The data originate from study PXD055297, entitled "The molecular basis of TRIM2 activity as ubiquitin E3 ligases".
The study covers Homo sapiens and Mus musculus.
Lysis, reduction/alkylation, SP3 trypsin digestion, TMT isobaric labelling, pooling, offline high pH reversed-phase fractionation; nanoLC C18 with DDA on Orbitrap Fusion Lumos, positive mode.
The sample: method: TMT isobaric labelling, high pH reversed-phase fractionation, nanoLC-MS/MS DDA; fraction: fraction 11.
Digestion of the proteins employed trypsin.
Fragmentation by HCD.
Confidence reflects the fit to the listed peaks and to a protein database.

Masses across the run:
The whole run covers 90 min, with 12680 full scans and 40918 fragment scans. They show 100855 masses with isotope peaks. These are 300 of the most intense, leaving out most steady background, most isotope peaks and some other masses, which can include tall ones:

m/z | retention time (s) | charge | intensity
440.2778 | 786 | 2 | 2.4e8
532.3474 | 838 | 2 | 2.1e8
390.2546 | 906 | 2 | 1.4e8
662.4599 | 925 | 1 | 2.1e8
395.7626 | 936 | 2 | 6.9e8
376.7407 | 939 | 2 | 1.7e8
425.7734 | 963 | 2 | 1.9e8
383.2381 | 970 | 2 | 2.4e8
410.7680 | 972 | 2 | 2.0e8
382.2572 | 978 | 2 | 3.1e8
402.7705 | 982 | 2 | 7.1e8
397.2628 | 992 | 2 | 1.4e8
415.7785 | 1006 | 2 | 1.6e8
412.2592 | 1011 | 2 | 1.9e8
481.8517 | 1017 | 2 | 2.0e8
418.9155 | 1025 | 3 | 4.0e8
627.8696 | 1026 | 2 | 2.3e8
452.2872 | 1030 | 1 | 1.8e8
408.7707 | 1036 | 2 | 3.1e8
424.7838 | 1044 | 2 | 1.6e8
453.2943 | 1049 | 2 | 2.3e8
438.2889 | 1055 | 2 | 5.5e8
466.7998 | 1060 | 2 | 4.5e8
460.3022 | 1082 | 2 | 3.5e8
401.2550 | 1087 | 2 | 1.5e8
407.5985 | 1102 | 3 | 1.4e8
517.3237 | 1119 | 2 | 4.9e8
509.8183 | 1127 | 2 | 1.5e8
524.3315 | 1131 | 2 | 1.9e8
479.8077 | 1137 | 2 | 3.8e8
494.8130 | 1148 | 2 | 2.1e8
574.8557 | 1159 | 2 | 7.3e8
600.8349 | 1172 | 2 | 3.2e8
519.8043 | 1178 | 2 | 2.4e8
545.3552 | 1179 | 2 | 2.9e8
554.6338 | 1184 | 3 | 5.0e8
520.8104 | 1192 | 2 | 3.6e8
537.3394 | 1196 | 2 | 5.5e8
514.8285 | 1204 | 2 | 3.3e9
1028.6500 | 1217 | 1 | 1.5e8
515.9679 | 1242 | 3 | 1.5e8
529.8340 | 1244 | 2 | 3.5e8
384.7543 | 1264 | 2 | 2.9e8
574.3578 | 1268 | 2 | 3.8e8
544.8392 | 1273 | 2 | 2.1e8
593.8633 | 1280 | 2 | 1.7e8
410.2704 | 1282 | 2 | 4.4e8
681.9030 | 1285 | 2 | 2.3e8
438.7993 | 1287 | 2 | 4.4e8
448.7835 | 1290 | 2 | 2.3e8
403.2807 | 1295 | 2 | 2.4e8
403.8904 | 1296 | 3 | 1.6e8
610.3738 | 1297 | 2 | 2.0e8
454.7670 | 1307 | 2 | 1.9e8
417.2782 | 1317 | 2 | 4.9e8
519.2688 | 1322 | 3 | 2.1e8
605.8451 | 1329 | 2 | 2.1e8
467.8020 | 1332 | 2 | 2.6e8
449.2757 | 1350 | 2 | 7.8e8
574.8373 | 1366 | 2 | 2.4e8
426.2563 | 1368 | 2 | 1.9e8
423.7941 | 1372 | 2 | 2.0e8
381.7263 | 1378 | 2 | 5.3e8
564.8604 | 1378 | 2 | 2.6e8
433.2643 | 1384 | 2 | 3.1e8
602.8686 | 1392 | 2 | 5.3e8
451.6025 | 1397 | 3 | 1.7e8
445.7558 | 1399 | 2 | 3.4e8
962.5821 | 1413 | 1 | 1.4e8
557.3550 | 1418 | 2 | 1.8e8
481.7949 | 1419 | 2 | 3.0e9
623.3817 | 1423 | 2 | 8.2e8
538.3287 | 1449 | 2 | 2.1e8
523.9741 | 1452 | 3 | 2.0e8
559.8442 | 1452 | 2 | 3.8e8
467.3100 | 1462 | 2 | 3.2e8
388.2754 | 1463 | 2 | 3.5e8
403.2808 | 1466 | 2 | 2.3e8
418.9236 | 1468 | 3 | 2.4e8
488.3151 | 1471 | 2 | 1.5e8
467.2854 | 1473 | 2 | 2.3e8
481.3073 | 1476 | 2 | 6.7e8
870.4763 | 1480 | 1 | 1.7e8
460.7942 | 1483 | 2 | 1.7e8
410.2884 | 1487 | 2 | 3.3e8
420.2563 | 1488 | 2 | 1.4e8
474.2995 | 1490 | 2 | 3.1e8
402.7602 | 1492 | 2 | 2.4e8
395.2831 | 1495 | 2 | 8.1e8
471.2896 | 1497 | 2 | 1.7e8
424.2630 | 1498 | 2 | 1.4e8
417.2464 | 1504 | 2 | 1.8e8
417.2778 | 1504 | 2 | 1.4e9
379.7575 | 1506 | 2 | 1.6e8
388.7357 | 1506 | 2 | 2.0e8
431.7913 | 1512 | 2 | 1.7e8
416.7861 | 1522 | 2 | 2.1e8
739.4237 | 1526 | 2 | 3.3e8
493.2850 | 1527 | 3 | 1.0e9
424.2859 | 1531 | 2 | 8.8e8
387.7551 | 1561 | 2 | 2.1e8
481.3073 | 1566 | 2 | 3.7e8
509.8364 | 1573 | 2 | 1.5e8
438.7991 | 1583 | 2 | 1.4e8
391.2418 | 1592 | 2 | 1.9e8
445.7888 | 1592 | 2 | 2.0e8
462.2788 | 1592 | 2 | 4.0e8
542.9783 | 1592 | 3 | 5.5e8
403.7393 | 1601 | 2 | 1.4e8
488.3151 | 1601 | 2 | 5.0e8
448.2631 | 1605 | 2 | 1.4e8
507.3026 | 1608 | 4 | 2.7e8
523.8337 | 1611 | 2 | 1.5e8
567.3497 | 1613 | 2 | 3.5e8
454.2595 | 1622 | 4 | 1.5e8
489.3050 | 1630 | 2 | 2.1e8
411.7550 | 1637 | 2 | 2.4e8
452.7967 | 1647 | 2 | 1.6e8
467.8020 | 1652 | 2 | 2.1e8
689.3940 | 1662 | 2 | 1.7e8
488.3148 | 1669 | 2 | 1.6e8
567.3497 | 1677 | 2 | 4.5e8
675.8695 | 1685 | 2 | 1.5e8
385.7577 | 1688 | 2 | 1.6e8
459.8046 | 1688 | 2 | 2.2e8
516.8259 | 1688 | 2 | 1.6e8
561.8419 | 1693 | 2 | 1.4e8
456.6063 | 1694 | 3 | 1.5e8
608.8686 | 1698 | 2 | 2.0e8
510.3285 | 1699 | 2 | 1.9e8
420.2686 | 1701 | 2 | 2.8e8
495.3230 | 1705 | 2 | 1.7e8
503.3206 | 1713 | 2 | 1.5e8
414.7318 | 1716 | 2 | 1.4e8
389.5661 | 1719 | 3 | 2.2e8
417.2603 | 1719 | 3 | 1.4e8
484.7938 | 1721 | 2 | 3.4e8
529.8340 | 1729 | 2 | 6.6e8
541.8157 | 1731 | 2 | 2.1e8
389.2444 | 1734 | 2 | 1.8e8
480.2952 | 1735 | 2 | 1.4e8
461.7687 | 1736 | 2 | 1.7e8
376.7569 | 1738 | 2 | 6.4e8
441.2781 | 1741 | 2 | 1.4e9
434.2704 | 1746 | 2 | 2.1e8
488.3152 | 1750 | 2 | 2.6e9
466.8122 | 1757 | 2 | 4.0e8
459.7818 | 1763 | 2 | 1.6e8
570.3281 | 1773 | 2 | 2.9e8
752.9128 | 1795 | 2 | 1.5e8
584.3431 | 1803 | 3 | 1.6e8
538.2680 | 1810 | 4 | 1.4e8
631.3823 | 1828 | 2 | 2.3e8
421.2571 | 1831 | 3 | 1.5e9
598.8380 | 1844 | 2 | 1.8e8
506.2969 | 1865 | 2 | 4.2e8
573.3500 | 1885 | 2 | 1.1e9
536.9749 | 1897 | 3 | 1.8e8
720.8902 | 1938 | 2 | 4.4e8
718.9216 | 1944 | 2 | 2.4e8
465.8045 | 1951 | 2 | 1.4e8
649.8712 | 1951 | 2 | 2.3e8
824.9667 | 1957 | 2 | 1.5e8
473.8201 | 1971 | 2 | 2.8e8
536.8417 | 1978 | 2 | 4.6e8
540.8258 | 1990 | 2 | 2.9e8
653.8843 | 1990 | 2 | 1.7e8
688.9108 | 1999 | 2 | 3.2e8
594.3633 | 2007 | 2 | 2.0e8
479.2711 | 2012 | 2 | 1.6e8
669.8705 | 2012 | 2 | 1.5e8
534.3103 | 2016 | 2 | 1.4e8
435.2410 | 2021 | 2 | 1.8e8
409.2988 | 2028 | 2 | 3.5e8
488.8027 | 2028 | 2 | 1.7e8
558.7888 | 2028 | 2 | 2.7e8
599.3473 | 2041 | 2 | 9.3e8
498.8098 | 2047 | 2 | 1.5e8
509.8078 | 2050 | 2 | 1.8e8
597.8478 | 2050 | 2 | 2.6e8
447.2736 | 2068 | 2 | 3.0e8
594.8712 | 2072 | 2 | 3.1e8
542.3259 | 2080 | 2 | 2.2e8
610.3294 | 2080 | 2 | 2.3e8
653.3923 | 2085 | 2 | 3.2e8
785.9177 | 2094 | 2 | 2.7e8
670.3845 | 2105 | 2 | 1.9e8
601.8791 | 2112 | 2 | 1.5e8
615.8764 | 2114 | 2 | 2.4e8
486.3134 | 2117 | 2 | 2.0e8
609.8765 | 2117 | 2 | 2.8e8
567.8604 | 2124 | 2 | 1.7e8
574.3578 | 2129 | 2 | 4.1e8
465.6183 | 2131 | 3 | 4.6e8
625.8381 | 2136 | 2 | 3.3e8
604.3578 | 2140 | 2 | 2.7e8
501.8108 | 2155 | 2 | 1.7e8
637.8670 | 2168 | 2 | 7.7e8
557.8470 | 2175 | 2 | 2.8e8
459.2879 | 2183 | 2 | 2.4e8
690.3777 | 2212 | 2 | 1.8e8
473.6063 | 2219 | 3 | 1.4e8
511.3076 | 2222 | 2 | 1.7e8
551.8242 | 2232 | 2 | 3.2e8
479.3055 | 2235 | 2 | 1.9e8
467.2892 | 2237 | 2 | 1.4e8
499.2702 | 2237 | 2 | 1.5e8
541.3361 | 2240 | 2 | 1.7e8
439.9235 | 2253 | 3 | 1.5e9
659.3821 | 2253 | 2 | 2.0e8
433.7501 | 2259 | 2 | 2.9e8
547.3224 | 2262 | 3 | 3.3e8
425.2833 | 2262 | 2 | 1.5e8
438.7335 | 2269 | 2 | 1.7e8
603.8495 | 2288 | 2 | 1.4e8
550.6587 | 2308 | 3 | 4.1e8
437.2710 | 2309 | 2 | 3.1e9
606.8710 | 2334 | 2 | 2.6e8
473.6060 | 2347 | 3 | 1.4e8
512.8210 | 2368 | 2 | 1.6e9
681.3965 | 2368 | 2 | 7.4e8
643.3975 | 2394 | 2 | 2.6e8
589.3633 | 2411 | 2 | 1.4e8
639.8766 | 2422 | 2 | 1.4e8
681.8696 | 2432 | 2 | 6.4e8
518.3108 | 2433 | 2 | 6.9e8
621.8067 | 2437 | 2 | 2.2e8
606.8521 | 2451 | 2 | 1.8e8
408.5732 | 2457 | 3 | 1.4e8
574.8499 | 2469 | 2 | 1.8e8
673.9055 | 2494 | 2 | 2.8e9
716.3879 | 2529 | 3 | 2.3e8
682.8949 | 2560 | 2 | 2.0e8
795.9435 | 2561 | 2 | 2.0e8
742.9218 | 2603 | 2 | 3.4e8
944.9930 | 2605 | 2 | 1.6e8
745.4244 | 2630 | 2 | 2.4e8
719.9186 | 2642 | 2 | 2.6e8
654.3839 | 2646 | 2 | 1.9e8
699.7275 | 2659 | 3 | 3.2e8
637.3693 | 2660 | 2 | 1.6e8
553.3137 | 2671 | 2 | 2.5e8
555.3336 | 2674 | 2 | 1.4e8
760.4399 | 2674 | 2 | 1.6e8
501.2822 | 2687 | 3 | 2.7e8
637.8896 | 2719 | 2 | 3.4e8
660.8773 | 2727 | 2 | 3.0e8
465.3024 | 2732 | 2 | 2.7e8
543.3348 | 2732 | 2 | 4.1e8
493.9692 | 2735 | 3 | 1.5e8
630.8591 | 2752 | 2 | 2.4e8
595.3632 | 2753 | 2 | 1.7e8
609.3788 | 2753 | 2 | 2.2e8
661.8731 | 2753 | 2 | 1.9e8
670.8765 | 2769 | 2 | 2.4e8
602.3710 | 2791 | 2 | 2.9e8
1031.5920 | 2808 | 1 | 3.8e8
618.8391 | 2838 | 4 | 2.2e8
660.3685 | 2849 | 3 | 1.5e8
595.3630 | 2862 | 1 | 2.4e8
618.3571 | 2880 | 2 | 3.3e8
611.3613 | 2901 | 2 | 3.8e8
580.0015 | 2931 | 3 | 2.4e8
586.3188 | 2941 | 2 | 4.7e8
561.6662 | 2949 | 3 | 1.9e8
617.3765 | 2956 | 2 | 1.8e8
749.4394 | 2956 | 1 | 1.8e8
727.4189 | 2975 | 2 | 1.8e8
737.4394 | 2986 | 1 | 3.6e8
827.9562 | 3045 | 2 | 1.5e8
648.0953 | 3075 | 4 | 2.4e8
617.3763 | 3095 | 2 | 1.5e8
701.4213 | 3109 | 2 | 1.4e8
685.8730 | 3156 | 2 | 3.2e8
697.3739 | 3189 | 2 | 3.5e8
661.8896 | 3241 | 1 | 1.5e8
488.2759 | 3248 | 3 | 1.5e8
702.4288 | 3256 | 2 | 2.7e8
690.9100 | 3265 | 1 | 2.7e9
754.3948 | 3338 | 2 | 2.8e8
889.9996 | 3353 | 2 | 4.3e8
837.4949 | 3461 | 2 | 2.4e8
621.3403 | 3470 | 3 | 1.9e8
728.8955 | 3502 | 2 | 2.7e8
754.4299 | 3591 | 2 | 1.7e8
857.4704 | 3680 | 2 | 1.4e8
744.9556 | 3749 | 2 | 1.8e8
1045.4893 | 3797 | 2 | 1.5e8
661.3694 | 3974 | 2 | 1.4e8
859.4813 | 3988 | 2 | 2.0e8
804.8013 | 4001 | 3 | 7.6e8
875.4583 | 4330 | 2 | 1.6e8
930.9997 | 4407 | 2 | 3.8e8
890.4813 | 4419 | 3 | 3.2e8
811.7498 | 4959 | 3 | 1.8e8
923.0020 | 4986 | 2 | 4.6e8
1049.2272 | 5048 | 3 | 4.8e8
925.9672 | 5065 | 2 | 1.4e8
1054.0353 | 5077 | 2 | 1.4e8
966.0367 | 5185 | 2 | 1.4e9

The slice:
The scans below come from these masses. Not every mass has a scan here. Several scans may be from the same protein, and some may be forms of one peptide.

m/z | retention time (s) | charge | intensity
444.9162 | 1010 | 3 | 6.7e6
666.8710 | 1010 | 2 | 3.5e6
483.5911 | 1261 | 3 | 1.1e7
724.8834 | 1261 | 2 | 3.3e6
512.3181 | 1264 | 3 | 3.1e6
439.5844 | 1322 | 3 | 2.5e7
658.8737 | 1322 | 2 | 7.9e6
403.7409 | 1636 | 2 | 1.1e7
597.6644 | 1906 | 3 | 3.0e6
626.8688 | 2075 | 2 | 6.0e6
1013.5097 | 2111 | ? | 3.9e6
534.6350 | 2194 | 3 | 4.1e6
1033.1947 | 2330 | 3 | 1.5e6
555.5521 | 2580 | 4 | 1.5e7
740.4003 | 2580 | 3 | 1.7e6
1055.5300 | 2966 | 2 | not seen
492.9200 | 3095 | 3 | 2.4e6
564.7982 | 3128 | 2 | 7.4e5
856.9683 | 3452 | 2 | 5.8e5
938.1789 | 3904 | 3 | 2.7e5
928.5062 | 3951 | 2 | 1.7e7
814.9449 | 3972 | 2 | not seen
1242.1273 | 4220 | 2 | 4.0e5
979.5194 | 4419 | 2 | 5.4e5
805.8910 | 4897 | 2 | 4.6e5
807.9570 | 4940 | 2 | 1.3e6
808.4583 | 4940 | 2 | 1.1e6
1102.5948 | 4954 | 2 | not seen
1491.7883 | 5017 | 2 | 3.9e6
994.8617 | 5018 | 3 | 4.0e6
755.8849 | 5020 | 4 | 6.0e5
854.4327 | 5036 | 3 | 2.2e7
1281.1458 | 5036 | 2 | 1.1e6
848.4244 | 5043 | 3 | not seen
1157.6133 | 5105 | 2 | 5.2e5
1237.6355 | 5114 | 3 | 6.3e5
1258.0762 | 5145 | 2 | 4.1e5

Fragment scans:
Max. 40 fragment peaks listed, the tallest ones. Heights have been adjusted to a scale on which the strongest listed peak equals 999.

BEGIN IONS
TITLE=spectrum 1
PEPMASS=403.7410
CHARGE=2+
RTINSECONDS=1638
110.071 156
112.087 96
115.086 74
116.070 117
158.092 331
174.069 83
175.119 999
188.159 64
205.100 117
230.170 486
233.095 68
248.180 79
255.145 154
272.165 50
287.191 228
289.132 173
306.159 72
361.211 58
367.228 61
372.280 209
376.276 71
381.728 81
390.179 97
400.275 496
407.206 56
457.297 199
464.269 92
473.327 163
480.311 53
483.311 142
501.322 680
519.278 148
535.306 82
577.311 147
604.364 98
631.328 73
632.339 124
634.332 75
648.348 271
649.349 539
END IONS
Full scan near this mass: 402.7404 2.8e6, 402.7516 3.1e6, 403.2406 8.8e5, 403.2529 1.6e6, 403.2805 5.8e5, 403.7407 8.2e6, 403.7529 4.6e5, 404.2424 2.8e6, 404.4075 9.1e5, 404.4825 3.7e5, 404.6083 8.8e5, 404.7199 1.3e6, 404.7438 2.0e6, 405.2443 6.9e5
Sequence: none found

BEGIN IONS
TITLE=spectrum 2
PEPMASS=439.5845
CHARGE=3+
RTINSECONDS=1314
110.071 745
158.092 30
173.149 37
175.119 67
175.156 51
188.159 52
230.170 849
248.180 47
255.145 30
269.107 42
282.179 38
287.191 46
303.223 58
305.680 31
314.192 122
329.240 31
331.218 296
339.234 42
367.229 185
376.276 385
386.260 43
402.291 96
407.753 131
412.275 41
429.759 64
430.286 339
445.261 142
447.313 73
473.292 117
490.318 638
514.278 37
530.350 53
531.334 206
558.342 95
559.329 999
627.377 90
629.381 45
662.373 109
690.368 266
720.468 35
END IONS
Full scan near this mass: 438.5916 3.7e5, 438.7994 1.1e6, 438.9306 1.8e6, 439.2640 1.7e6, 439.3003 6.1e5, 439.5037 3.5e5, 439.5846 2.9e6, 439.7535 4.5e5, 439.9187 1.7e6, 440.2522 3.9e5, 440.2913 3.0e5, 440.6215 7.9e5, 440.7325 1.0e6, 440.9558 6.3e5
Sequence: [TMT6plex]-TVEMHNK[TMT6plex], probability 99%
Marked peaks: 110.07: Imm-H; 230.17: whole tag; 269.11: internal-MH; 303.22: a1; 305.68: y3-NH3 2+; 314.19: y3 2+; 331.22: b1; 376.28: y1; 402.29: a2; 412.28: b2-H2O; 430.29: b2; 473.29: y2-NH3; 490.32: y2; 531.33: a3; 559.33: b3; 627.38: y3; 662.37: a4; 690.37: b4

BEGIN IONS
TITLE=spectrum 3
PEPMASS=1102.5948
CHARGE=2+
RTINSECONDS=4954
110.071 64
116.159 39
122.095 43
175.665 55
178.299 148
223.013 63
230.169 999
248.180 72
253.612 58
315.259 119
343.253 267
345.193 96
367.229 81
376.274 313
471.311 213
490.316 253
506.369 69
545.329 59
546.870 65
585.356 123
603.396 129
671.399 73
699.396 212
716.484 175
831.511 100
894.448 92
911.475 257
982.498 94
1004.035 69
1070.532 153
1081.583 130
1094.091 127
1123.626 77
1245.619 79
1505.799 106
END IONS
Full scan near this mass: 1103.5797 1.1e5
Sequence: [TMT6plex]-LQNNPDAVYEDLINK[TMT6plex], probability 90%
Marked peaks: 230.17: whole tag; 315.26: a1; 343.25: b1; 376.27: y1; 471.31: b2; 490.32: y2; 585.36: b3; 603.40: y3; 671.40: a4; 699.40: b4; 716.48: y4; 831.51: y5; 894.45: b6-NH3; 911.48: b6; 1081.58: b8; 1094.09: parent-NH3 2+; 1505.80: y11

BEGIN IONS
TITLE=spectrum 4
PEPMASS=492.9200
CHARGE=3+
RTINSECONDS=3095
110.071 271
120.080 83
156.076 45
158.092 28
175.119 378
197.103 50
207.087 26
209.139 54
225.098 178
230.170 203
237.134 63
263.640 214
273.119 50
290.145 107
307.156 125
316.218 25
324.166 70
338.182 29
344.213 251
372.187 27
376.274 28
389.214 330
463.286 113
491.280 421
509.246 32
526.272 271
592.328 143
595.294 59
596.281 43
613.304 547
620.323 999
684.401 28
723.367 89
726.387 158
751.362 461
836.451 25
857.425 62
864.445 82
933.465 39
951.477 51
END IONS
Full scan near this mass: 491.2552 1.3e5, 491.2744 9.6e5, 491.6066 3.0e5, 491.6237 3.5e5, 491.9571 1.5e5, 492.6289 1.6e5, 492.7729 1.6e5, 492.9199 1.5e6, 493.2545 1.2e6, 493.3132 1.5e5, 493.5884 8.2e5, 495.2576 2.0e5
Sequence: [TMT6plex]-NFEMLSHVDR, probability 99%
Marked peaks: 110.07: Imm-H; 120.08: Imm-F; 158.09: y1-NH3; 175.12: y1; 197.10: internal-SH-CO; 207.09: internal-SH-H2O; 209.14: internal-HV-CO; 225.10: internal-SH; 230.17: whole tag; 237.13: internal-HV; 263.64: y4 2+; 273.12: y2-NH3; 290.15: y2; 307.16: y5 2+; 316.22: a1; 324.17: internal-SHV; 338.18: internal-LSH; 344.21: b1; 372.19: y3-NH3; 389.21: y3; 463.29: a2; 491.28: b2; 509.25: y4-NH3; 526.27: y4; 592.33: a3; 595.29: y5-H2O; 596.28: y5-NH3; 613.30: y5; 620.32: b3; 723.37: a4; 726.39: y6; 751.36: b4; 836.45: a5; 857.43: y7; 864.45: b5; 933.47: b6-H2O; 951.48: b6

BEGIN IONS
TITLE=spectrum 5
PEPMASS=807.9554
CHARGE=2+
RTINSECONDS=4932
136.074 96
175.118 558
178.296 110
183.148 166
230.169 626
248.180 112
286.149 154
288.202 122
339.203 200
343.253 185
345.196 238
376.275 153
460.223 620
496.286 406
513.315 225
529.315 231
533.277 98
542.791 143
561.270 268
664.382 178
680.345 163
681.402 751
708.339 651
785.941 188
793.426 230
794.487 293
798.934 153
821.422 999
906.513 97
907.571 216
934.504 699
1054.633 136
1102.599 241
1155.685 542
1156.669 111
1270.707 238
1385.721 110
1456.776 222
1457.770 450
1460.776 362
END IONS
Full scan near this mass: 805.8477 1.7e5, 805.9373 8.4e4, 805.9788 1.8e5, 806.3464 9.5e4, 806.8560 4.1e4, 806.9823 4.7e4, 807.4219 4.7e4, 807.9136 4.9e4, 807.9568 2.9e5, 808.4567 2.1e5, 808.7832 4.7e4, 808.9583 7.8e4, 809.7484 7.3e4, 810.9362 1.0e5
Sequence: [TMT6plex]-DDTFLLPAPLQR, probability 99%
Marked peaks: 175.12: y1; 230.17: whole tag; 286.15: y2-NH3; 339.20: internal-PLQ; 345.20: b1; 460.22: b2; 496.29: y4-NH3; 513.32: y4; 533.28: a3; 561.27: b3; 664.38: y6-NH3; 680.35: a4; 681.40: y6; 708.34: b4; 793.43: a5; 794.49: y7; 821.42: b5; 906.51: a6; 907.57: y8; 934.50: b6; 1054.63: y9; 1102.60: b8; 1155.69: y10; 1270.71: y11

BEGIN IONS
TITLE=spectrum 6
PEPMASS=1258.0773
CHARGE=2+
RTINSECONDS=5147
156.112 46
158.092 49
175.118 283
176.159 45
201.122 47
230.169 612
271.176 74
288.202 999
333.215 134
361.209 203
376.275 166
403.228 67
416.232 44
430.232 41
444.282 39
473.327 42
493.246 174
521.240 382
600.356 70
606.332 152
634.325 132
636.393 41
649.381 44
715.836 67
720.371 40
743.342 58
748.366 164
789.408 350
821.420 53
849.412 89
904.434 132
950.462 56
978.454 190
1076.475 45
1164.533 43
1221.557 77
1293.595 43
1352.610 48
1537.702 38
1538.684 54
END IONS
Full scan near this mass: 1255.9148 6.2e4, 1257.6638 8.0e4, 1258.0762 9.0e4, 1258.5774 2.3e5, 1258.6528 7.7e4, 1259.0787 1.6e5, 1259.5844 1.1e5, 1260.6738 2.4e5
Sequence: [TMT6plex]-MC[Carbamidomethyl]INTEWGAFGDDGSLEDIR, probability 99%
Marked peaks: 158.09: y1-NH3; 175.12: y1; 201.12: internal-SL; 230.17: whole tag; 271.18: y2-NH3; 288.20: y2; 333.22: a1; 361.21: b1; 403.23: y3; 493.25: a2; 521.24: b2; 606.33: a3; 634.33: b3; 720.37: a4; 748.37: b4; 789.41: y7; 821.42: a5; 849.41: b5; 904.43: y8; 950.46: a6; 978.45: b6; 1076.48: y10; 1164.53: b7; 1221.56: b8

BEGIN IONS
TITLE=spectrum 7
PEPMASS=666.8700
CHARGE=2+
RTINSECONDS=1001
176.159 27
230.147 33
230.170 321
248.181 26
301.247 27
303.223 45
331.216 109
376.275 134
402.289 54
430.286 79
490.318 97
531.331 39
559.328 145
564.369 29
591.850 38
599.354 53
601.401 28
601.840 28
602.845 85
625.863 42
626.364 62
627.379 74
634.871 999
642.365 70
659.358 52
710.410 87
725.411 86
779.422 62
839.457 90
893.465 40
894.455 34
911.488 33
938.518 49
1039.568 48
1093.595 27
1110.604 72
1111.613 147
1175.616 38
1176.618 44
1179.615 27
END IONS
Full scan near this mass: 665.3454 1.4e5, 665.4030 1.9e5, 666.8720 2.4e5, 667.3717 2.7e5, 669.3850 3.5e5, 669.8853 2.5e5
Against scan 2, the neutral mass is about 15.99 Da heavier. Shared peaks include scan 2's b1, b2, b3, y1, y2 and y3.
Sequence: [TMT6plex]-TVEM[Oxidation]HNK[TMT6plex], probability 99%
Marked peaks: 230.17: whole tag; 303.22: a1; 331.22: b1; 376.28: y1; 402.29: a2; 430.29: b2; 490.32: y2; 531.33: a3; 559.33: b3; 627.38: y3; 634.87: parent-CH4SO 2+; 642.37: b4-CH4SO; 710.41: y4-CH4SO; 779.42: b5-CH4SO; 839.46: y5-CH4SO; 893.47: b6-CH4SO; 938.52: y6-CH4SO

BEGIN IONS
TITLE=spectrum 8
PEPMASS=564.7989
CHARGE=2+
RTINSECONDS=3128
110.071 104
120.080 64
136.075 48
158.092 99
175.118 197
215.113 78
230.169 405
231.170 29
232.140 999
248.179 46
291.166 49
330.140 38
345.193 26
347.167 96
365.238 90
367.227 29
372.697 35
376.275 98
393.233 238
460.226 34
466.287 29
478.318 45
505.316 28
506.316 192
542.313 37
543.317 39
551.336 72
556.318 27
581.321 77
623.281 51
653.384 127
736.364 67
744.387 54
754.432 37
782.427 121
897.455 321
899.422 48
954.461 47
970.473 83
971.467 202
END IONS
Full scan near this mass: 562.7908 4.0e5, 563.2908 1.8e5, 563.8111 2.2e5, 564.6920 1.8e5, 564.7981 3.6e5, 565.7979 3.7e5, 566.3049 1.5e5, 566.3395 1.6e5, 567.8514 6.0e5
Sequence: [TMT6plex]-YFIEDGR, probability 80%; else [TMT6plex]-YIFEDGR, probability 15%
The peaks leave doubt about the order of one residue pair.
Marked peaks, taking the likeliest candidate: 120.08: Imm-F; 136.08: Imm-Y; 158.09: y1-NH3; 175.12: y1; 215.11: y2-NH3; 230.17: whole tag; 232.14: y2; 330.14: y3-NH3; 347.17: y3; 365.24: a1; 393.23: b1; 653.38: b3; 736.36: y6; 754.43: a4; 782.43: b4; 897.46: b5

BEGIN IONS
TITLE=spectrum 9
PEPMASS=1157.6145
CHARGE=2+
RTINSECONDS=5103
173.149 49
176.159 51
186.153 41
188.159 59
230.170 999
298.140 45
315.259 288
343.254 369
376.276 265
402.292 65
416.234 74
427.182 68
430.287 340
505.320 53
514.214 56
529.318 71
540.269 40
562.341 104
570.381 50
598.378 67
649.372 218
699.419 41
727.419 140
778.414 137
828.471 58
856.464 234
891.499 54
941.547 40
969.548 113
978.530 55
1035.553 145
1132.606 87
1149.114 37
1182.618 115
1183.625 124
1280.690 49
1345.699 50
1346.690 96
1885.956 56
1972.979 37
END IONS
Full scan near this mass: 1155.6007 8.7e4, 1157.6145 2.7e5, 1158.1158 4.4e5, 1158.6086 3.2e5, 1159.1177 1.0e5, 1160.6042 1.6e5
Sequence: [TMT6plex]-ISPAEELYFGSIESGEK[TMT6plex], probability 99%
Marked peaks: 230.17: whole tag; 298.14: internal-PAE; 315.26: a1; 343.25: b1; 376.28: y1; 402.29: a2; 427.18: internal-PAEE; 430.29: b2; 505.32: y2; 540.27: internal-PAEEL; 562.34: y3; 570.38: a4; 598.38: b4; 649.37: y4; 727.42: b5; 778.41: y5; 828.47: a6; 856.46: b6; 891.50: y6; 941.55: a7; 969.55: b7; 978.53: y7; 1035.55: y8; 1132.61: b8; 1182.62: y9; 1183.63: y9 isotope

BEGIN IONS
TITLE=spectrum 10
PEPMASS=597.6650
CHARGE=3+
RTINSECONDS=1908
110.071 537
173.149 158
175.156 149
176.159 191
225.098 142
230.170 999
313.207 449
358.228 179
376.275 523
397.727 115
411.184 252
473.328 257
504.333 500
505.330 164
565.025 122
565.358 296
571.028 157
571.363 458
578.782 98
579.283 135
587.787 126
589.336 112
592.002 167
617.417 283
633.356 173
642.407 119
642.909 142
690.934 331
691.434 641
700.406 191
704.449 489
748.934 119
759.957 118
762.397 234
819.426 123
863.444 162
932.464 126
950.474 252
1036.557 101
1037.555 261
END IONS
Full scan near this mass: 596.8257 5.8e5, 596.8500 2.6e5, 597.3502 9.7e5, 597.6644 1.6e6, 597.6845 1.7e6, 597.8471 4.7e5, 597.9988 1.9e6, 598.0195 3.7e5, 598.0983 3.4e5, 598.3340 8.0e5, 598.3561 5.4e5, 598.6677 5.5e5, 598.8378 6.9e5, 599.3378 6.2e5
Sequence: [TMT6plex]-QFQETSHSIQK[TMT6plex], probability 99%
Marked peaks: 110.07: Imm-H; 230.17: whole tag; 358.23: b1; 376.28: y1; 504.33: y2; 578.78: b8-H2O 2+; 579.28: b8-H2O 2+ isotope; 587.79: b8 2+; 617.42: y3; 633.36: b3; 704.45: y4; 762.40: b4; 863.44: b5; 932.46: b6-H2O; 950.47: b6

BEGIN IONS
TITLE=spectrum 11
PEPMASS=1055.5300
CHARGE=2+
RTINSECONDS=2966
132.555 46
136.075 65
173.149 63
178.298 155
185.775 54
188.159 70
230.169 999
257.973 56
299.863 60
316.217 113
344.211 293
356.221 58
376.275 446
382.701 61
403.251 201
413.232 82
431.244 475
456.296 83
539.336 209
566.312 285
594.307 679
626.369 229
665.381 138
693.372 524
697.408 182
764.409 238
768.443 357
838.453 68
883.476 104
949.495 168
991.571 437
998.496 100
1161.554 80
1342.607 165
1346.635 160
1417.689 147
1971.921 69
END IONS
Sequence: [TMT6plex]-NSYVAGQYDDAASYK[TMT6plex], probability 99%
Marked peaks: 136.08: Imm-Y; 230.17: whole tag; 316.22: a1; 344.21: b1; 376.28: y1; 403.25: a2; 413.23: b2-H2O; 431.24: b2; 539.34: y2; 566.31: a3; 594.31: b3; 626.37: y3; 665.38: a4; 693.37: b4; 697.41: y4; 764.41: b5; 768.44: y5; 883.48: y6; 949.50: b7; 998.50: y7; 1161.55: y8; 1342.61: b10; 1346.64: y10; 1417.69: y11

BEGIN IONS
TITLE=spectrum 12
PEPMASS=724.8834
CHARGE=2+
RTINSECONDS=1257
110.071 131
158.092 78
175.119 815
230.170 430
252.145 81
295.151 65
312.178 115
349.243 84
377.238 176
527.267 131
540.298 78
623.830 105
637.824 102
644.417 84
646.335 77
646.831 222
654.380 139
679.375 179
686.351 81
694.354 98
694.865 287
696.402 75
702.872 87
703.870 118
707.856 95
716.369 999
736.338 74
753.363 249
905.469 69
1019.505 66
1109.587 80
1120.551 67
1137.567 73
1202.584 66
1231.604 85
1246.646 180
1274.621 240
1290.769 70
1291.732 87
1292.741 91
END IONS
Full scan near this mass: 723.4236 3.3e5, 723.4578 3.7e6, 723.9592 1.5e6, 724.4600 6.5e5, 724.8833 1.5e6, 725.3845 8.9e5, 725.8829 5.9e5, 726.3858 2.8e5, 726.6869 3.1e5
Sequence: [TMT6plex]-FYRPENTHR, probability 99%
Marked peaks: 110.07: Imm-H; 158.09: y1-NH3; 175.12: y1; 230.17: whole tag; 295.15: y2-NH3; 312.18: y2; 349.24: a1; 377.24: b1; 527.27: y4; 540.30: b2; 637.82: b8 2+; 679.38: b3-NH3; 696.40: b3; 716.37: parent-NH3 2+; 736.34: y6-NH3; 753.36: y6; 905.47: b5-NH3; 1019.51: b6-NH3; 1120.55: b7-NH3

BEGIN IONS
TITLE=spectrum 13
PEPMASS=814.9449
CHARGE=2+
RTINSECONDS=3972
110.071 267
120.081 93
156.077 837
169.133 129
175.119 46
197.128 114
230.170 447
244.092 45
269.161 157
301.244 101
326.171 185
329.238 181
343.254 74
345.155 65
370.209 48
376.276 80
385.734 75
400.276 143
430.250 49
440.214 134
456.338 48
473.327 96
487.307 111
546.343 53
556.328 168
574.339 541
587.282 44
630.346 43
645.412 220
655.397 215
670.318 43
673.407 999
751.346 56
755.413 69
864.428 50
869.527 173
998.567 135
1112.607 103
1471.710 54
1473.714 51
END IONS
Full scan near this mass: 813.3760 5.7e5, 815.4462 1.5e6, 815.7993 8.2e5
Sequence: [TMT6plex]-VASSVPVENFTIH, probability 99%
Marked peaks: 110.07: Imm-H; 120.08: Imm-F; 156.08: y1; 169.13: internal-VP-CO; 197.13: internal-VP; 230.17: whole tag; 244.09: internal-EN; 269.16: y2; 301.24: a1; 326.17: internal-PVE; 329.24: b1; 370.21: y3; 400.28: b2; 440.21: internal-PVEN; 487.31: b3; 546.34: a4; 556.33: b4-H2O; 574.34: b4; 587.28: internal-PVENF; 645.41: a5; 655.40: b5-H2O; 673.41: b5; 869.53: b7; 998.57: b8; 1112.61: b9

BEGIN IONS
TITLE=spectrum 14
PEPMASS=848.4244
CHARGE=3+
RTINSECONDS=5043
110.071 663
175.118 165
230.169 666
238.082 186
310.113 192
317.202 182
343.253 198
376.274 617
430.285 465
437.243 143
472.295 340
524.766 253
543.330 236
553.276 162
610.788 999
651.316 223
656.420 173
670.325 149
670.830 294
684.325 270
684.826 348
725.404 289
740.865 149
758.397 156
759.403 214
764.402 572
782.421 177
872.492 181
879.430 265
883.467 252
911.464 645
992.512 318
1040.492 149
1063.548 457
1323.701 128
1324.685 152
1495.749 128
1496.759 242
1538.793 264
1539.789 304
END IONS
Sequence: [TMT6plex]-SIPD[Dehydrated]GTEHGDFLALDLGGTNFR, probability 55%; else [TMT6plex]-SIPDGT[Dehydrated]EHGDFLALDLGGTNFR, probability 30%; else other, probability 15%
The fragments leave the site open.
Marked peaks, taking the likeliest candidate: 110.07: Imm-H; 175.12: y1; 230.17: whole tag; 310.11: internal-HGD; 317.20: b1; 430.29: b2; 524.77: b8 2+; 553.28: b9 2+; 610.79: b10 2+; 651.32: y6; 684.33: b11 2+; 684.83: b11 2+ isotope; 740.87: b12 2+; 764.40: y7; 782.42: b6; 879.43: y8; 883.47: a7; 911.46: b7; 992.51: y9; 1063.55: y10; 1323.70: y12; 1495.75: y14

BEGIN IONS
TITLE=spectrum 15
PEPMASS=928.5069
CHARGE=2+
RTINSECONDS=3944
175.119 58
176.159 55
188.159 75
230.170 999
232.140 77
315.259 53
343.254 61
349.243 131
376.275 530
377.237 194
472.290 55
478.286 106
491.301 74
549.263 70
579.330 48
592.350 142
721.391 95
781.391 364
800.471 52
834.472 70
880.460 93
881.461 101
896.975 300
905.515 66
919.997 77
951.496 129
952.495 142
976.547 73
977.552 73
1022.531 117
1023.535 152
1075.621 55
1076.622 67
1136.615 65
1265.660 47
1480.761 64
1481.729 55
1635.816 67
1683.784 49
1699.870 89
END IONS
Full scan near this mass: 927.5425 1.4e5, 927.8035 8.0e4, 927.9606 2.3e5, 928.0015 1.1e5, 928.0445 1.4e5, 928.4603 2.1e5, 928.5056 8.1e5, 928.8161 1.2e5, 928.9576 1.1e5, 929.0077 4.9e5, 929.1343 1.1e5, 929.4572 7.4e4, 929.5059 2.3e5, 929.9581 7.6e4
Sequence: [TMT6plex]-FTTSDVAAIETDK[TMT6plex], probability 99%
Marked peaks: 230.17: whole tag; 349.24: a1; 376.28: y1; 377.24: b1; 478.29: b2; 491.30: y2; 579.33: b3; 592.35: y3; 721.39: y4; 781.39: b5; 834.47: y5; 880.46: b6; 881.46: b6 isotope; 905.52: y6; 920.00: parent-NH3 2+; 951.50: b7; 952.50: b7 isotope; 976.55: y7; 977.55: y7 isotope; 1022.53: b8; 1075.62: y8; 1076.62: y8 isotope

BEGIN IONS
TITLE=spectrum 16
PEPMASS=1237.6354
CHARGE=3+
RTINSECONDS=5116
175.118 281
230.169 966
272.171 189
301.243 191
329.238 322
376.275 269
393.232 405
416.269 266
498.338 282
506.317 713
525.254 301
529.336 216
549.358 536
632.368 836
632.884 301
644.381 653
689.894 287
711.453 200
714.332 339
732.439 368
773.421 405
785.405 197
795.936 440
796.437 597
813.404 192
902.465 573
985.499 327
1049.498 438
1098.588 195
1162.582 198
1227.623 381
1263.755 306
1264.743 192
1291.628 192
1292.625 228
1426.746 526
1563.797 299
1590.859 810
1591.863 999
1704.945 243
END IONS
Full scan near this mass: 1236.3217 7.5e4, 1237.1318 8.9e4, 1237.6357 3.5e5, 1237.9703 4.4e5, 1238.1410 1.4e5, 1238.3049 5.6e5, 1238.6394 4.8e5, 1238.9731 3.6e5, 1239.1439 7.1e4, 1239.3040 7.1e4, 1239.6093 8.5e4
Sequence: [TMT6plex]-VSIDEEM[Oxidation]LEVGDC[Carbamidomethyl]VSVIPDDSSK[TMT6plex]PLYLAR, probability 90%
Marked peaks: 175.12: y1; 230.17: whole tag; 301.24: a1; 329.24: b1; 416.27: b2; 644.38: b4; 689.89: y10 2+; 732.44: y6; 773.42: b5; 795.94: y12 2+; 796.44: y12 2+ isotope; 902.47: b6; 985.50: b7-CH4SO; 1049.50: b7; 1098.59: b8-CH4SO; 1162.58: b8; 1227.62: b9-CH4SO; 1263.76: y9; 1291.63: b9; 1292.63: b9 isotope; 1590.86: y12; 1591.86: y12 isotope

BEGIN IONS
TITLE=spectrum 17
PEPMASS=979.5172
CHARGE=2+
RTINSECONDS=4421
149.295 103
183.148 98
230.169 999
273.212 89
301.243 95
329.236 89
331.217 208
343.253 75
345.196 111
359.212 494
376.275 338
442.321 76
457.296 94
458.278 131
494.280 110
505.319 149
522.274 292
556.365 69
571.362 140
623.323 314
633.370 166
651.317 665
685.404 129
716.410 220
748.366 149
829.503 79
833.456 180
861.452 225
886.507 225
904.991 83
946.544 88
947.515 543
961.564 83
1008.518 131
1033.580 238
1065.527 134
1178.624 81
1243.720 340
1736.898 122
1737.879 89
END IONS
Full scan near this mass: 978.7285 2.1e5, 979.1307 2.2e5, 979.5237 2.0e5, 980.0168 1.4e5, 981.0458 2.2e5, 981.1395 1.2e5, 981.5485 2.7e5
Sequence: [TMT6plex]-EYEPIFGLM[Oxidation]QEK[TMT6plex], probability 99%
Marked peaks: 230.17: whole tag; 331.22: a1; 359.21: b1; 376.28: y1; 494.28: a2; 505.32: y2; 522.27: b2; 623.32: a3; 633.37: y3; 651.32: b3; 716.41: y4-CH4SO; 748.37: b4; 833.46: a5; 861.45: b5; 947.52: parent-CH4SO 2+; 1008.52: b6; 1033.58: y7-CH4SO; 1178.62: b8; 1243.72: y9-CH4SO

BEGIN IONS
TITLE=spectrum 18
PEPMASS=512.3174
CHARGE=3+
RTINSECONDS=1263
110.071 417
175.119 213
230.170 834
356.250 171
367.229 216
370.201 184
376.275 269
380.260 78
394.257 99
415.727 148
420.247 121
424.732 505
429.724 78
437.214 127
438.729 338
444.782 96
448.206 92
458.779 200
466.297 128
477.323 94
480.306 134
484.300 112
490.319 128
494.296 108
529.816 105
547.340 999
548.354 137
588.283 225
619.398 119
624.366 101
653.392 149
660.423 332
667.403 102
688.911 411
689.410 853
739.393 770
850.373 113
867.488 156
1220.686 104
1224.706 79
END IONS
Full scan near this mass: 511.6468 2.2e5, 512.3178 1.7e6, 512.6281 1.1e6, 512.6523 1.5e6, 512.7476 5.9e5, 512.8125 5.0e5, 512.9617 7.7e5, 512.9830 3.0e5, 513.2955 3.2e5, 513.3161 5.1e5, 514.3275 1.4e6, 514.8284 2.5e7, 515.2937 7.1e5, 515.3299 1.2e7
Sequence: [TMT6plex]-AK[TMT6plex]EEAATK[TMT6plex], probability 90%
Marked peaks: 230.17: whole tag; 376.28: y1; 394.26: b3 2+; 458.78: b4 2+; 477.32: y2; 494.30: b5 2+; 529.82: b6 2+; 548.35: y3; 619.40: y4

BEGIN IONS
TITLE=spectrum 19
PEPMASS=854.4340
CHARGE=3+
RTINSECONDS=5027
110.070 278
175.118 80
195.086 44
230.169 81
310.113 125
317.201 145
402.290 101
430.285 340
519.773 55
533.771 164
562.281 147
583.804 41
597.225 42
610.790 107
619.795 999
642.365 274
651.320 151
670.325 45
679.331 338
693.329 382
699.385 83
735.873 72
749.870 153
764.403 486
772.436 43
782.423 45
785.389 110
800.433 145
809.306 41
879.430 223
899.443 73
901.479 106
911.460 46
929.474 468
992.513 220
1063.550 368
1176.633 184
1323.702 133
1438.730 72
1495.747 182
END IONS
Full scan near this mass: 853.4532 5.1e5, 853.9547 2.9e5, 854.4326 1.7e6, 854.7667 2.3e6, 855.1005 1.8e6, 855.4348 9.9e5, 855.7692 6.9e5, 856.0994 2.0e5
Sequence: [TMT6plex]-SIPDGTEHGDFLALDLGGTNFR, probability 99%
Marked peaks: 110.07: Imm-H; 175.12: y1; 195.09: internal-HG; 230.17: whole tag; 310.11: internal-HGD; 317.20: b1; 402.29: a2; 430.29: b2; 533.77: b8 2+; 562.28: b9 2+; 610.79: b10-H2O 2+; 619.80: b10 2+; 642.37: b4; 651.32: y6; 693.33: b11 2+; 699.39: b5; 749.87: b12 2+; 764.40: y7; 772.44: a6; 782.42: b6-H2O; 785.39: b13 2+; 800.43: b6; 879.43: y8; 899.44: b15 2+; 901.48: a7; 911.46: b7-H2O; 929.47: b7; 992.51: y9; 1063.55: y10; 1176.63: y11; 1323.70: y12; 1438.73: y13; 1495.75: y14

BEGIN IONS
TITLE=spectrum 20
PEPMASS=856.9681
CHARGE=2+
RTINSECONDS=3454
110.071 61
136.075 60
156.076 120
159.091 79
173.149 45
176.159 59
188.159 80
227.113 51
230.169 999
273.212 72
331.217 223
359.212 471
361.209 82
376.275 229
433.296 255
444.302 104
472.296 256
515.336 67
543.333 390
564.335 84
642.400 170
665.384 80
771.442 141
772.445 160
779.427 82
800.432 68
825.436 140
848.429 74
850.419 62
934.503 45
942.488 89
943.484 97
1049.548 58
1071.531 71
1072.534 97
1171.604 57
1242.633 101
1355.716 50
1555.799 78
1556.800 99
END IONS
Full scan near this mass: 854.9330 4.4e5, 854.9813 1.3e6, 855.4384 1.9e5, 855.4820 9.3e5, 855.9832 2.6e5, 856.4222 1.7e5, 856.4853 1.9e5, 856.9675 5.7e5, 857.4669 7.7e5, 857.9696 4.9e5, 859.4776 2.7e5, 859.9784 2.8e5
Sequence: [TMT6plex]-EIAVEYNTMGK[TMT6plex], probability 99%
Marked peaks: 136.08: Imm-Y; 230.17: whole tag; 331.22: a1; 359.21: b1; 376.28: y1; 433.30: y2; 444.30: a2; 472.30: b2; 515.34: a3; 543.33: b3; 564.34: y3; 642.40: b4; 665.38: y4; 771.44: b5; 779.43: y5; 934.50: b6; 942.49: y6; 943.48: y6 isotope; 1071.53: y7

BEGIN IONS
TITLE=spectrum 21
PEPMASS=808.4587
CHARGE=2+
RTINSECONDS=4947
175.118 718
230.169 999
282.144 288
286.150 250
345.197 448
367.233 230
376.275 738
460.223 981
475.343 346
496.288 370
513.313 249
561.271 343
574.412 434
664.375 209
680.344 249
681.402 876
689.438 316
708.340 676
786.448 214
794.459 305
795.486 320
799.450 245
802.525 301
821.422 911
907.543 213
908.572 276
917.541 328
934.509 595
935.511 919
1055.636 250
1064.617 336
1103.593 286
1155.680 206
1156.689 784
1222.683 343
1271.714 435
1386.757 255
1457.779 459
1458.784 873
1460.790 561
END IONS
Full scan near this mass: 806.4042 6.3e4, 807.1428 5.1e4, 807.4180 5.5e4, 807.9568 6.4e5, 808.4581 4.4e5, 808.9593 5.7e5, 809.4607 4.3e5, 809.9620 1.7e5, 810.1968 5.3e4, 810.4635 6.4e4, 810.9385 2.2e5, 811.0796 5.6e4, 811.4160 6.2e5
Sequence: [TMT6plex]-DDTFLLPAPLQR at M+1, probability 99%
Marked peaks: 175.12: y1; 230.17: whole tag; 286.15: y2-NH3; 345.20: b1; 460.22: b2; 496.29: y4-NH3; 513.31: y4; 561.27: b3; 664.38: y6-NH3; 680.34: a4; 681.40: y6; 708.34: b4; 821.42: b5; 934.51: b6; 935.51: b6 isotope; 1155.68: y10; 1156.69: y10 isotope

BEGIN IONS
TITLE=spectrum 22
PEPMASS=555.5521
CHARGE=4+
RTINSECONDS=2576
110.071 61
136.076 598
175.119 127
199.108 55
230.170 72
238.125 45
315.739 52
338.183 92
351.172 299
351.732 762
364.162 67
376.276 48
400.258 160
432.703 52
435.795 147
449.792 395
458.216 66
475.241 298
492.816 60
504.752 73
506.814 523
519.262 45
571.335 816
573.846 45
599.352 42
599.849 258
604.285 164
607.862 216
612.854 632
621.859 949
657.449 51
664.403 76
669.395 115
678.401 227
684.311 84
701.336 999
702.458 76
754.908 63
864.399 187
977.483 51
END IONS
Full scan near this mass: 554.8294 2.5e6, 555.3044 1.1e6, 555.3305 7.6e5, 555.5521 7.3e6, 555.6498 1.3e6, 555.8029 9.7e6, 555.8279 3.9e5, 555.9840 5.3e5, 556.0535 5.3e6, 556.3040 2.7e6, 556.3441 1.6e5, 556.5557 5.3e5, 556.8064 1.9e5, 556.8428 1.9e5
Sequence: [TMT6plex]-K[TMT6plex]DPVNETLYPEHYR, probability 99%
Marked peaks: 110.07: Imm-H; 136.08: Imm-Y; 175.12: y1; 230.17: whole tag; 238.13: y3 2+; 338.18: y2; 351.17: y5 2+; 351.73: b2 2+; 364.16: internal-PEH; 400.26: b3 2+; 432.70: y6 2+; 449.79: b4 2+; 458.22: y3-NH3; 475.24: y3; 506.81: b5 2+; 571.34: b6 2+; 604.29: y4; 612.85: b7-H2O 2+; 621.86: b7 2+; 669.40: b8-H2O 2+; 678.40: b8 2+; 684.31: y5-NH3; 701.34: y5; 702.46: b2; 864.40: y6; 977.48: y7

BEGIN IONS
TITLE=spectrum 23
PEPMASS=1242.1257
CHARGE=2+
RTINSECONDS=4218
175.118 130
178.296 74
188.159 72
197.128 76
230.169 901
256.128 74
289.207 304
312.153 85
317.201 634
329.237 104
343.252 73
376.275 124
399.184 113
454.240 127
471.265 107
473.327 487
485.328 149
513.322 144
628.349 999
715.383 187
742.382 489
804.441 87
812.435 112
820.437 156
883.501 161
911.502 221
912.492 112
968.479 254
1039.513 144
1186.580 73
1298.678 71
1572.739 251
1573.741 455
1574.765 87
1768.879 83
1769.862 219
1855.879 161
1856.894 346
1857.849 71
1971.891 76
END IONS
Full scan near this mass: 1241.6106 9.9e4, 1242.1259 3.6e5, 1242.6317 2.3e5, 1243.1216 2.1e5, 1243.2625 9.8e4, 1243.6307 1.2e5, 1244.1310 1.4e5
Sequence: [TMT6plex]-SPVDSPVPASMFAPEPSSPGAAR, probability 99%
Marked peaks: 175.12: y1; 197.13: internal-PV; 230.17: whole tag; 256.13: internal-PAS; 289.21: a1; 312.15: internal-PVD; 317.20: b1; 399.18: internal-PVDS; 454.24: y5-NH3; 471.27: y5; 485.33: a3; 513.32: b3; 628.35: b4; 715.38: b5; 742.38: y8; 812.44: b6; 883.50: a7; 911.50: b7; 968.48: y10; 1039.51: y11; 1186.58: y12; 1572.74: y16; 1573.74: y16 isotope; 1768.88: y18; 1855.88: y19; 1856.89: y19 isotope

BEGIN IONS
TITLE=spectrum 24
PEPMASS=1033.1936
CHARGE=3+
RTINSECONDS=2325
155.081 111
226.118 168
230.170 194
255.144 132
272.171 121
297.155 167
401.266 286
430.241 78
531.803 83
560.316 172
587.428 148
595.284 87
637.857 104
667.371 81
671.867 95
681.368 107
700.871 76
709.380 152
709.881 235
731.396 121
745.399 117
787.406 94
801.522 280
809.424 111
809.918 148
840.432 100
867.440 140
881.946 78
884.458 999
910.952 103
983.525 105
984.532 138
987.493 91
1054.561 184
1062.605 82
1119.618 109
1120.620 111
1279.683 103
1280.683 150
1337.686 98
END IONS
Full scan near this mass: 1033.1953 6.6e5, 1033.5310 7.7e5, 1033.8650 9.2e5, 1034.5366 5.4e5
Sequence: [TMT6plex]-K[TMT6plex]VDC[Carbamidomethyl]TGPGSGAEGSGPGAAVPGGSGVGTPR, probability 90%
Marked peaks: 155.08: internal-GP; 226.12: internal-PGA; 230.17: whole tag; 255.14: y2-NH3; 272.17: y2; 297.16: internal-PGAA; 401.27: b3 2+; 430.24: y4; 531.80: b5 2+; 560.32: b6 2+; 587.43: b1; 671.87: b9-H2O 2+; 700.87: b10-NH3 2+; 709.38: b10 2+; 709.88: b10 2+ isotope; 787.41: y9; 801.52: b3; 809.42: b12 2+; 809.92: b12 2+ isotope; 867.44: y10-NH3; 884.46: y10; 983.53: y11; 1054.56: y12; 1062.61: b5; 1119.62: b6; 1120.62: b6 isotope; 1279.68: y15; 1280.68: y15 isotope

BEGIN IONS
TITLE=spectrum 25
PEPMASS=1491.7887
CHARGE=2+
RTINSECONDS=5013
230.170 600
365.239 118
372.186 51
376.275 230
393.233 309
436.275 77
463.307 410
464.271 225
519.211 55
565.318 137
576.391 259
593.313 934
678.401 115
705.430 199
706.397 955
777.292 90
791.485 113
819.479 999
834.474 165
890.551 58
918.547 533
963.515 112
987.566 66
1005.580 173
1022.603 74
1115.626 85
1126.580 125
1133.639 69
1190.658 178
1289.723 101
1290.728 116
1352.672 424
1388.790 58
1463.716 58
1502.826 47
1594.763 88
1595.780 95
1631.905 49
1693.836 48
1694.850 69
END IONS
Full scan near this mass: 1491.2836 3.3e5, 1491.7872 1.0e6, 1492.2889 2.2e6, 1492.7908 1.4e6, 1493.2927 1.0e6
Sequence: [TMT6plex]-YAELLVSQGVVNQPEYEEEISK[TMT6plex], probability 99%
Marked peaks: 230.17: whole tag; 365.24: a1; 372.19: internal-VSQG; 376.28: y1; 393.23: b1; 436.28: a2; 463.31: y2; 464.27: b2; 519.21: internal-PEYE; 565.32: a3; 576.39: y3; 593.31: b3; 678.40: a4; 705.43: y4; 706.40: b4; 777.29: internal-PEYEEE; 791.49: a5; 819.48: b5; 834.47: y5; 890.55: a6; 918.55: b6; 963.52: y6; 987.57: b7-H2O; 1005.58: b7; 1115.63: b8-H2O; 1126.58: y7; 1133.64: b8; 1190.66: b9; 1289.72: b10; 1290.73: b10 isotope; 1352.67: y9; 1388.79: b11; 1463.72: y10-NH3; 1502.83: b12; 1594.76: y11; 1595.78: y11 isotope; 1693.84: y12; 1694.85: y12 isotope

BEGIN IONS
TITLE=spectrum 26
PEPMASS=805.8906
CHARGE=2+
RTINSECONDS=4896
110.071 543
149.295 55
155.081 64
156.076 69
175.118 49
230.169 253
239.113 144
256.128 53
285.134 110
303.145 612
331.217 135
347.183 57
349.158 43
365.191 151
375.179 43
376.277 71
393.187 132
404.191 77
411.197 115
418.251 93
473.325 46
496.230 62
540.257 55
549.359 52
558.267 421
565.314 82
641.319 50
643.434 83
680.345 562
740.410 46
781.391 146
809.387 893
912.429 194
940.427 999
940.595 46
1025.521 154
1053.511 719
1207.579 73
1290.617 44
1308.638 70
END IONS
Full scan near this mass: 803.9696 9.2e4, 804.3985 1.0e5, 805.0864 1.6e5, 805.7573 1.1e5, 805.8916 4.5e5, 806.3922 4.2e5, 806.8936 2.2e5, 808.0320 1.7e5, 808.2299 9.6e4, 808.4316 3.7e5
Sequence: [TMT6plex]-TSFDEMLPGTHF, probability 99%
Marked peaks: 110.07: Imm-H; 155.08: internal-PG; 230.17: whole tag; 239.11: internal-TH; 256.13: internal-PGT; 285.13: y2-H2O; 303.15: y2; 331.22: b1; 393.19: internal-PGTH; 404.19: y3; 418.25: b2; 540.26: y5-H2O; 558.27: y5; 565.31: b3; 680.35: b4; 781.39: a5; 809.39: b5; 912.43: a6; 940.43: b6; 1025.52: a7; 1053.51: b7; 1207.58: b9; 1290.62: b10-H2O; 1308.64: b10

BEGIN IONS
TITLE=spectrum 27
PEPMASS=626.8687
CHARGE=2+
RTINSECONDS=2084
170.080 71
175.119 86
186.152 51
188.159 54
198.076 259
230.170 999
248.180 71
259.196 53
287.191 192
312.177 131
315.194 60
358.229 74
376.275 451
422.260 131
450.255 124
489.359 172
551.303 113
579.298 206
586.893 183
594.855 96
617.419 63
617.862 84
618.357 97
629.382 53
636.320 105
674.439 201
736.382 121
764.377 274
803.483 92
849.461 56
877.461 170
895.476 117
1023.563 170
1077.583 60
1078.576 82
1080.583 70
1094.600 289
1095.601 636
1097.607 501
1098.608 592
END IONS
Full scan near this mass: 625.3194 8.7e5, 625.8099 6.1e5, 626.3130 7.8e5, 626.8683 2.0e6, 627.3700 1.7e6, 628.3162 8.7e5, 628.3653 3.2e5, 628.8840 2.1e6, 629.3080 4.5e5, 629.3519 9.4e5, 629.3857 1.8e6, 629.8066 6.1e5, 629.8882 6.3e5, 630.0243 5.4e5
Sequence: [TMT6plex]-GYEGQLK[TMT6plex], probability 99%
Marked peaks: 230.17: whole tag; 259.20: a1; 287.19: b1; 376.28: y1; 422.26: a2; 450.26: b2; 489.36: y2; 551.30: a3; 579.30: b3; 617.42: y3; 617.86: parent-H2O 2+; 618.36: parent-NH3 2+; 636.32: b4; 674.44: y4; 736.38: a5; 764.38: b5; 803.48: y5; 849.46: a6; 877.46: b6

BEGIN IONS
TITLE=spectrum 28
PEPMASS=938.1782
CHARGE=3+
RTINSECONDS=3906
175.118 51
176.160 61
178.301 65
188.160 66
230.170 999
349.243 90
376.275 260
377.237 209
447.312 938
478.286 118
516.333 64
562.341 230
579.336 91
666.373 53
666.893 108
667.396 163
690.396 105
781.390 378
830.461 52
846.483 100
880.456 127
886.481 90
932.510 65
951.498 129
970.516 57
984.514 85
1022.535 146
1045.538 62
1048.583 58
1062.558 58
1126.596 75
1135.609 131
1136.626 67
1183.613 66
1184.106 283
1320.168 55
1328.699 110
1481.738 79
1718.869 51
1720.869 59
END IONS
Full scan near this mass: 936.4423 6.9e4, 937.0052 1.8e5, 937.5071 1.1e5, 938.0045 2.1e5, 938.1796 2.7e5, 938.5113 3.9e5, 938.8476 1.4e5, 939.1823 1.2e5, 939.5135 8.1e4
Compared with scan 15, the neutral mass is about 956.51 Da heavier. The peaks in common include that scan's b1, b2, b3, b5, b6, b7, b8 and y1.
Sequence: [TMT6plex]-FTTSDVAAIETDK[TMT6plex]EGVQN[Deamidated]AK[TMT6plex], probability 99%
Marked peaks: 230.17: whole tag; 349.24: a1; 376.28: y1; 377.24: b1; 447.31: y2; 478.29: b2; 562.34: y3; 579.34: b3; 666.37: b4; 666.89: y8 2+; 667.40: y8 2+ isotope; 690.40: y4; 781.39: b5; 830.46: y11-H2O 2+; 846.48: y6; 880.46: b6; 932.51: parent-NH3 3+; 951.50: b7; 1022.54: b8; 1135.61: b9; 1183.61: b18 2+

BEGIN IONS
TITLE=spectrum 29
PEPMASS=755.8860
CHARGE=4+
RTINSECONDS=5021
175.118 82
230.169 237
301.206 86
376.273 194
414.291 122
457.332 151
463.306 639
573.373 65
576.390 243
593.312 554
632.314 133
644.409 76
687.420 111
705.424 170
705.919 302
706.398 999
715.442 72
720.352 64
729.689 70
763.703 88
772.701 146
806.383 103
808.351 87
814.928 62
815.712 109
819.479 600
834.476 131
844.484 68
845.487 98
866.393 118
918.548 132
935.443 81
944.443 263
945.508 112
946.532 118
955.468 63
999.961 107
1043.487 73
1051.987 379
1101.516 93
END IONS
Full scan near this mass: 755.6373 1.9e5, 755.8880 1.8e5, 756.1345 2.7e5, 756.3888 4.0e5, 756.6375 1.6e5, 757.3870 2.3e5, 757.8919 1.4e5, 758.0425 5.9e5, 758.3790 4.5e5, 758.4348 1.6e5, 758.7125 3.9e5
Relative to scan 25, the neutral mass is about 37.95 Da heavier. Shared peaks include scan 25's b4, b5, b6, y1, y2, y3, y4 and y5.
Sequence: [TMT6plex]-YAELLVSQGVVNQPEYEEEISK[TMT6plex] with a calcium ion in place of two protons (+37.947 Da); the site is not settled, probability 90%
Marked peaks: 230.17: whole tag; 376.27: y1; 463.31: y2; 576.39: y3; 593.31: b3; 687.42: y4-H2O; 705.42: y4; 706.40: b4; 808.35: y11-NH3 2+; 819.48: b5; 834.48: y5; 866.39: y12 2+; 918.55: b6; 935.44: y14-H2O 2+; 944.44: y14 2+; 945.51: y6-H2O; 999.96: y15-NH3 2+; 1051.99: y16 2+; 1101.52: y17 2+

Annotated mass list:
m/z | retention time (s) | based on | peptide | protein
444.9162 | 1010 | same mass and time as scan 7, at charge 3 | [TMT6plex]-TVEM[Oxidation]HNK[TMT6plex] | Hk1
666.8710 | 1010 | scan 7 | [TMT6plex]-TVEM[Oxidation]HNK[TMT6plex] | Hk1
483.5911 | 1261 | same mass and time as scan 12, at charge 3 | [TMT6plex]-FYRPENTHR | Dnmt1
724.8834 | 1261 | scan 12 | [TMT6plex]-FYRPENTHR | Dnmt1
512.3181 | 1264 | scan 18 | [TMT6plex]-AK[TMT6plex]EEAATK[TMT6plex] | Dnmt1
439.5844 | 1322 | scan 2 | [TMT6plex]-TVEMHNK[TMT6plex] | Hk1
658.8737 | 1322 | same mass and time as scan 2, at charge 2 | [TMT6plex]-TVEMHNK[TMT6plex] | Hk1
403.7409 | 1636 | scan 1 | unknown | -
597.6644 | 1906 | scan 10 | [TMT6plex]-QFQETSHSIQK[TMT6plex] | Emilin2
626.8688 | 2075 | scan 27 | [TMT6plex]-GYEGQLK[TMT6plex] | Emilin2
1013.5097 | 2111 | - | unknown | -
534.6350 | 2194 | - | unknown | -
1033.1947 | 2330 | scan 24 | [TMT6plex]-K[TMT6plex]VDC[Carbamidomethyl]TGPGSGAEGSGPGAAVPGGSGVGTPR | Taf4
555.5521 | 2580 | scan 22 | [TMT6plex]-K[TMT6plex]DPVNETLYPEHYR | Dnmt1
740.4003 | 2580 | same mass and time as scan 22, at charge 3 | [TMT6plex]-K[TMT6plex]DPVNETLYPEHYR | Dnmt1
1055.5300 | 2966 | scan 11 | [TMT6plex]-NSYVAGQYDDAASYK[TMT6plex] | G6pdx
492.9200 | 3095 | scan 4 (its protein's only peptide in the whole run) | [TMT6plex]-NFEMLSHVDR | Zmym3 (rests on one peptide)
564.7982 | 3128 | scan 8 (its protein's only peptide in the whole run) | [TMT6plex]-YFIEDGR (uncertain) | L1CAM, if the peptide is right (rests on one peptide)
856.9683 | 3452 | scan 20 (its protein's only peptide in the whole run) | [TMT6plex]-EIAVEYNTMGK[TMT6plex] | Sema6a (rests on one peptide)
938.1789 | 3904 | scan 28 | [TMT6plex]-FTTSDVAAIETDK[TMT6plex]EGVQN[Deamidated]AK[TMT6plex] | Hk1
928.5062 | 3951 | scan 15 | [TMT6plex]-FTTSDVAAIETDK[TMT6plex] | Hk1
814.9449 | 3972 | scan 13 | [TMT6plex]-VASSVPVENFTIH | Ogdh
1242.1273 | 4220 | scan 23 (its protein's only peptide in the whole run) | [TMT6plex]-SPVDSPVPASMFAPEPSSPGAAR | Gtpbp1 (rests on one peptide)
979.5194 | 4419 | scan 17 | [TMT6plex]-EYEPIFGLM[Oxidation]QEK[TMT6plex] | Dnmt1
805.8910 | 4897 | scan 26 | [TMT6plex]-TSFDEMLPGTHF | Ogdh
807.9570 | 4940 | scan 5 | [TMT6plex]-DDTFLLPAPLQR | Taf4
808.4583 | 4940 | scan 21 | [TMT6plex]-DDTFLLPAPLQR at M+1 | Taf4
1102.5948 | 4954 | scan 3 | [TMT6plex]-LQNNPDAVYEDLINK[TMT6plex] | Dnmt1
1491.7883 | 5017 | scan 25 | [TMT6plex]-YAELLVSQGVVNQPEYEEEISK[TMT6plex] | Ogdh
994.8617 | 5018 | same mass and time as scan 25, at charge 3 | [TMT6plex]-YAELLVSQGVVNQPEYEEEISK[TMT6plex] | Ogdh
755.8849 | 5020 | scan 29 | [TMT6plex]-YAELLVSQGVVNQPEYEEEISK[TMT6plex], carrying a calcium ion in place of two protons (+37.947 Da) at an undetermined site | Ogdh
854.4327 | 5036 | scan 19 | [TMT6plex]-SIPDGTEHGDFLALDLGGTNFR | Hk1
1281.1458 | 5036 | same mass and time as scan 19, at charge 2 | [TMT6plex]-SIPDGTEHGDFLALDLGGTNFR | Hk1
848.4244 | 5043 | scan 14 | [TMT6plex]-SIPD[Dehydrated]GTEHGDFLALDLGGTNFR (site uncertain) | Hk1
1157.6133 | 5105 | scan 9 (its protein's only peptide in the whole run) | [TMT6plex]-ISPAEELYFGSIESGEK[TMT6plex] | Mospd2 (rests on one peptide)
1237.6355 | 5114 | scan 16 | [TMT6plex]-VSIDEEM[Oxidation]LEVGDC[Carbamidomethyl]VSVIPDDSSK[TMT6plex]PLYLAR | Dnmt1
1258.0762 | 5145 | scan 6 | [TMT6plex]-MC[Carbamidomethyl]INTEWGAFGDDGSLEDIR | Hk1

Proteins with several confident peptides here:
- Scans 2, 6, 7, 14, 15, 19 and 28: 5 peptides of Hexokinase-1 (Hk1, P17710). These scans cover residues 311-330, 390-409, 574-595 and 608-614 of its 974 residues.
- Scans 3, 12, 16, 17, 18 and 22: 6 peptides of DNA (cytosine-5)-methyltransferase 1 (Dnmt1, P13864). These scans cover residues 500-511, 522-536, 753-781, 965-978, 1024-1032 and 1612-1619 of its 1620 residues.
- Scans 5, 21 and 24: 2 peptides of TATA-box binding protein associated factor 4 (Taf4, E9QAP7). These scans cover residues 826-837 and 976-1005 of its 1042 residues.
- Scans 10 and 27: 2 peptides of EMILIN-2 (Emilin2, Q8K482). These scans cover residues 294-300 and 592-602 of its 1074 residues.
- Scans 13, 25, 26 and 29: 3 peptides of 2-oxoglutarate dehydrogenase complex component E1 (Ogdh, Q60597). These scans cover residues 540-561, 620-632 and 870-881 of its 1023 residues.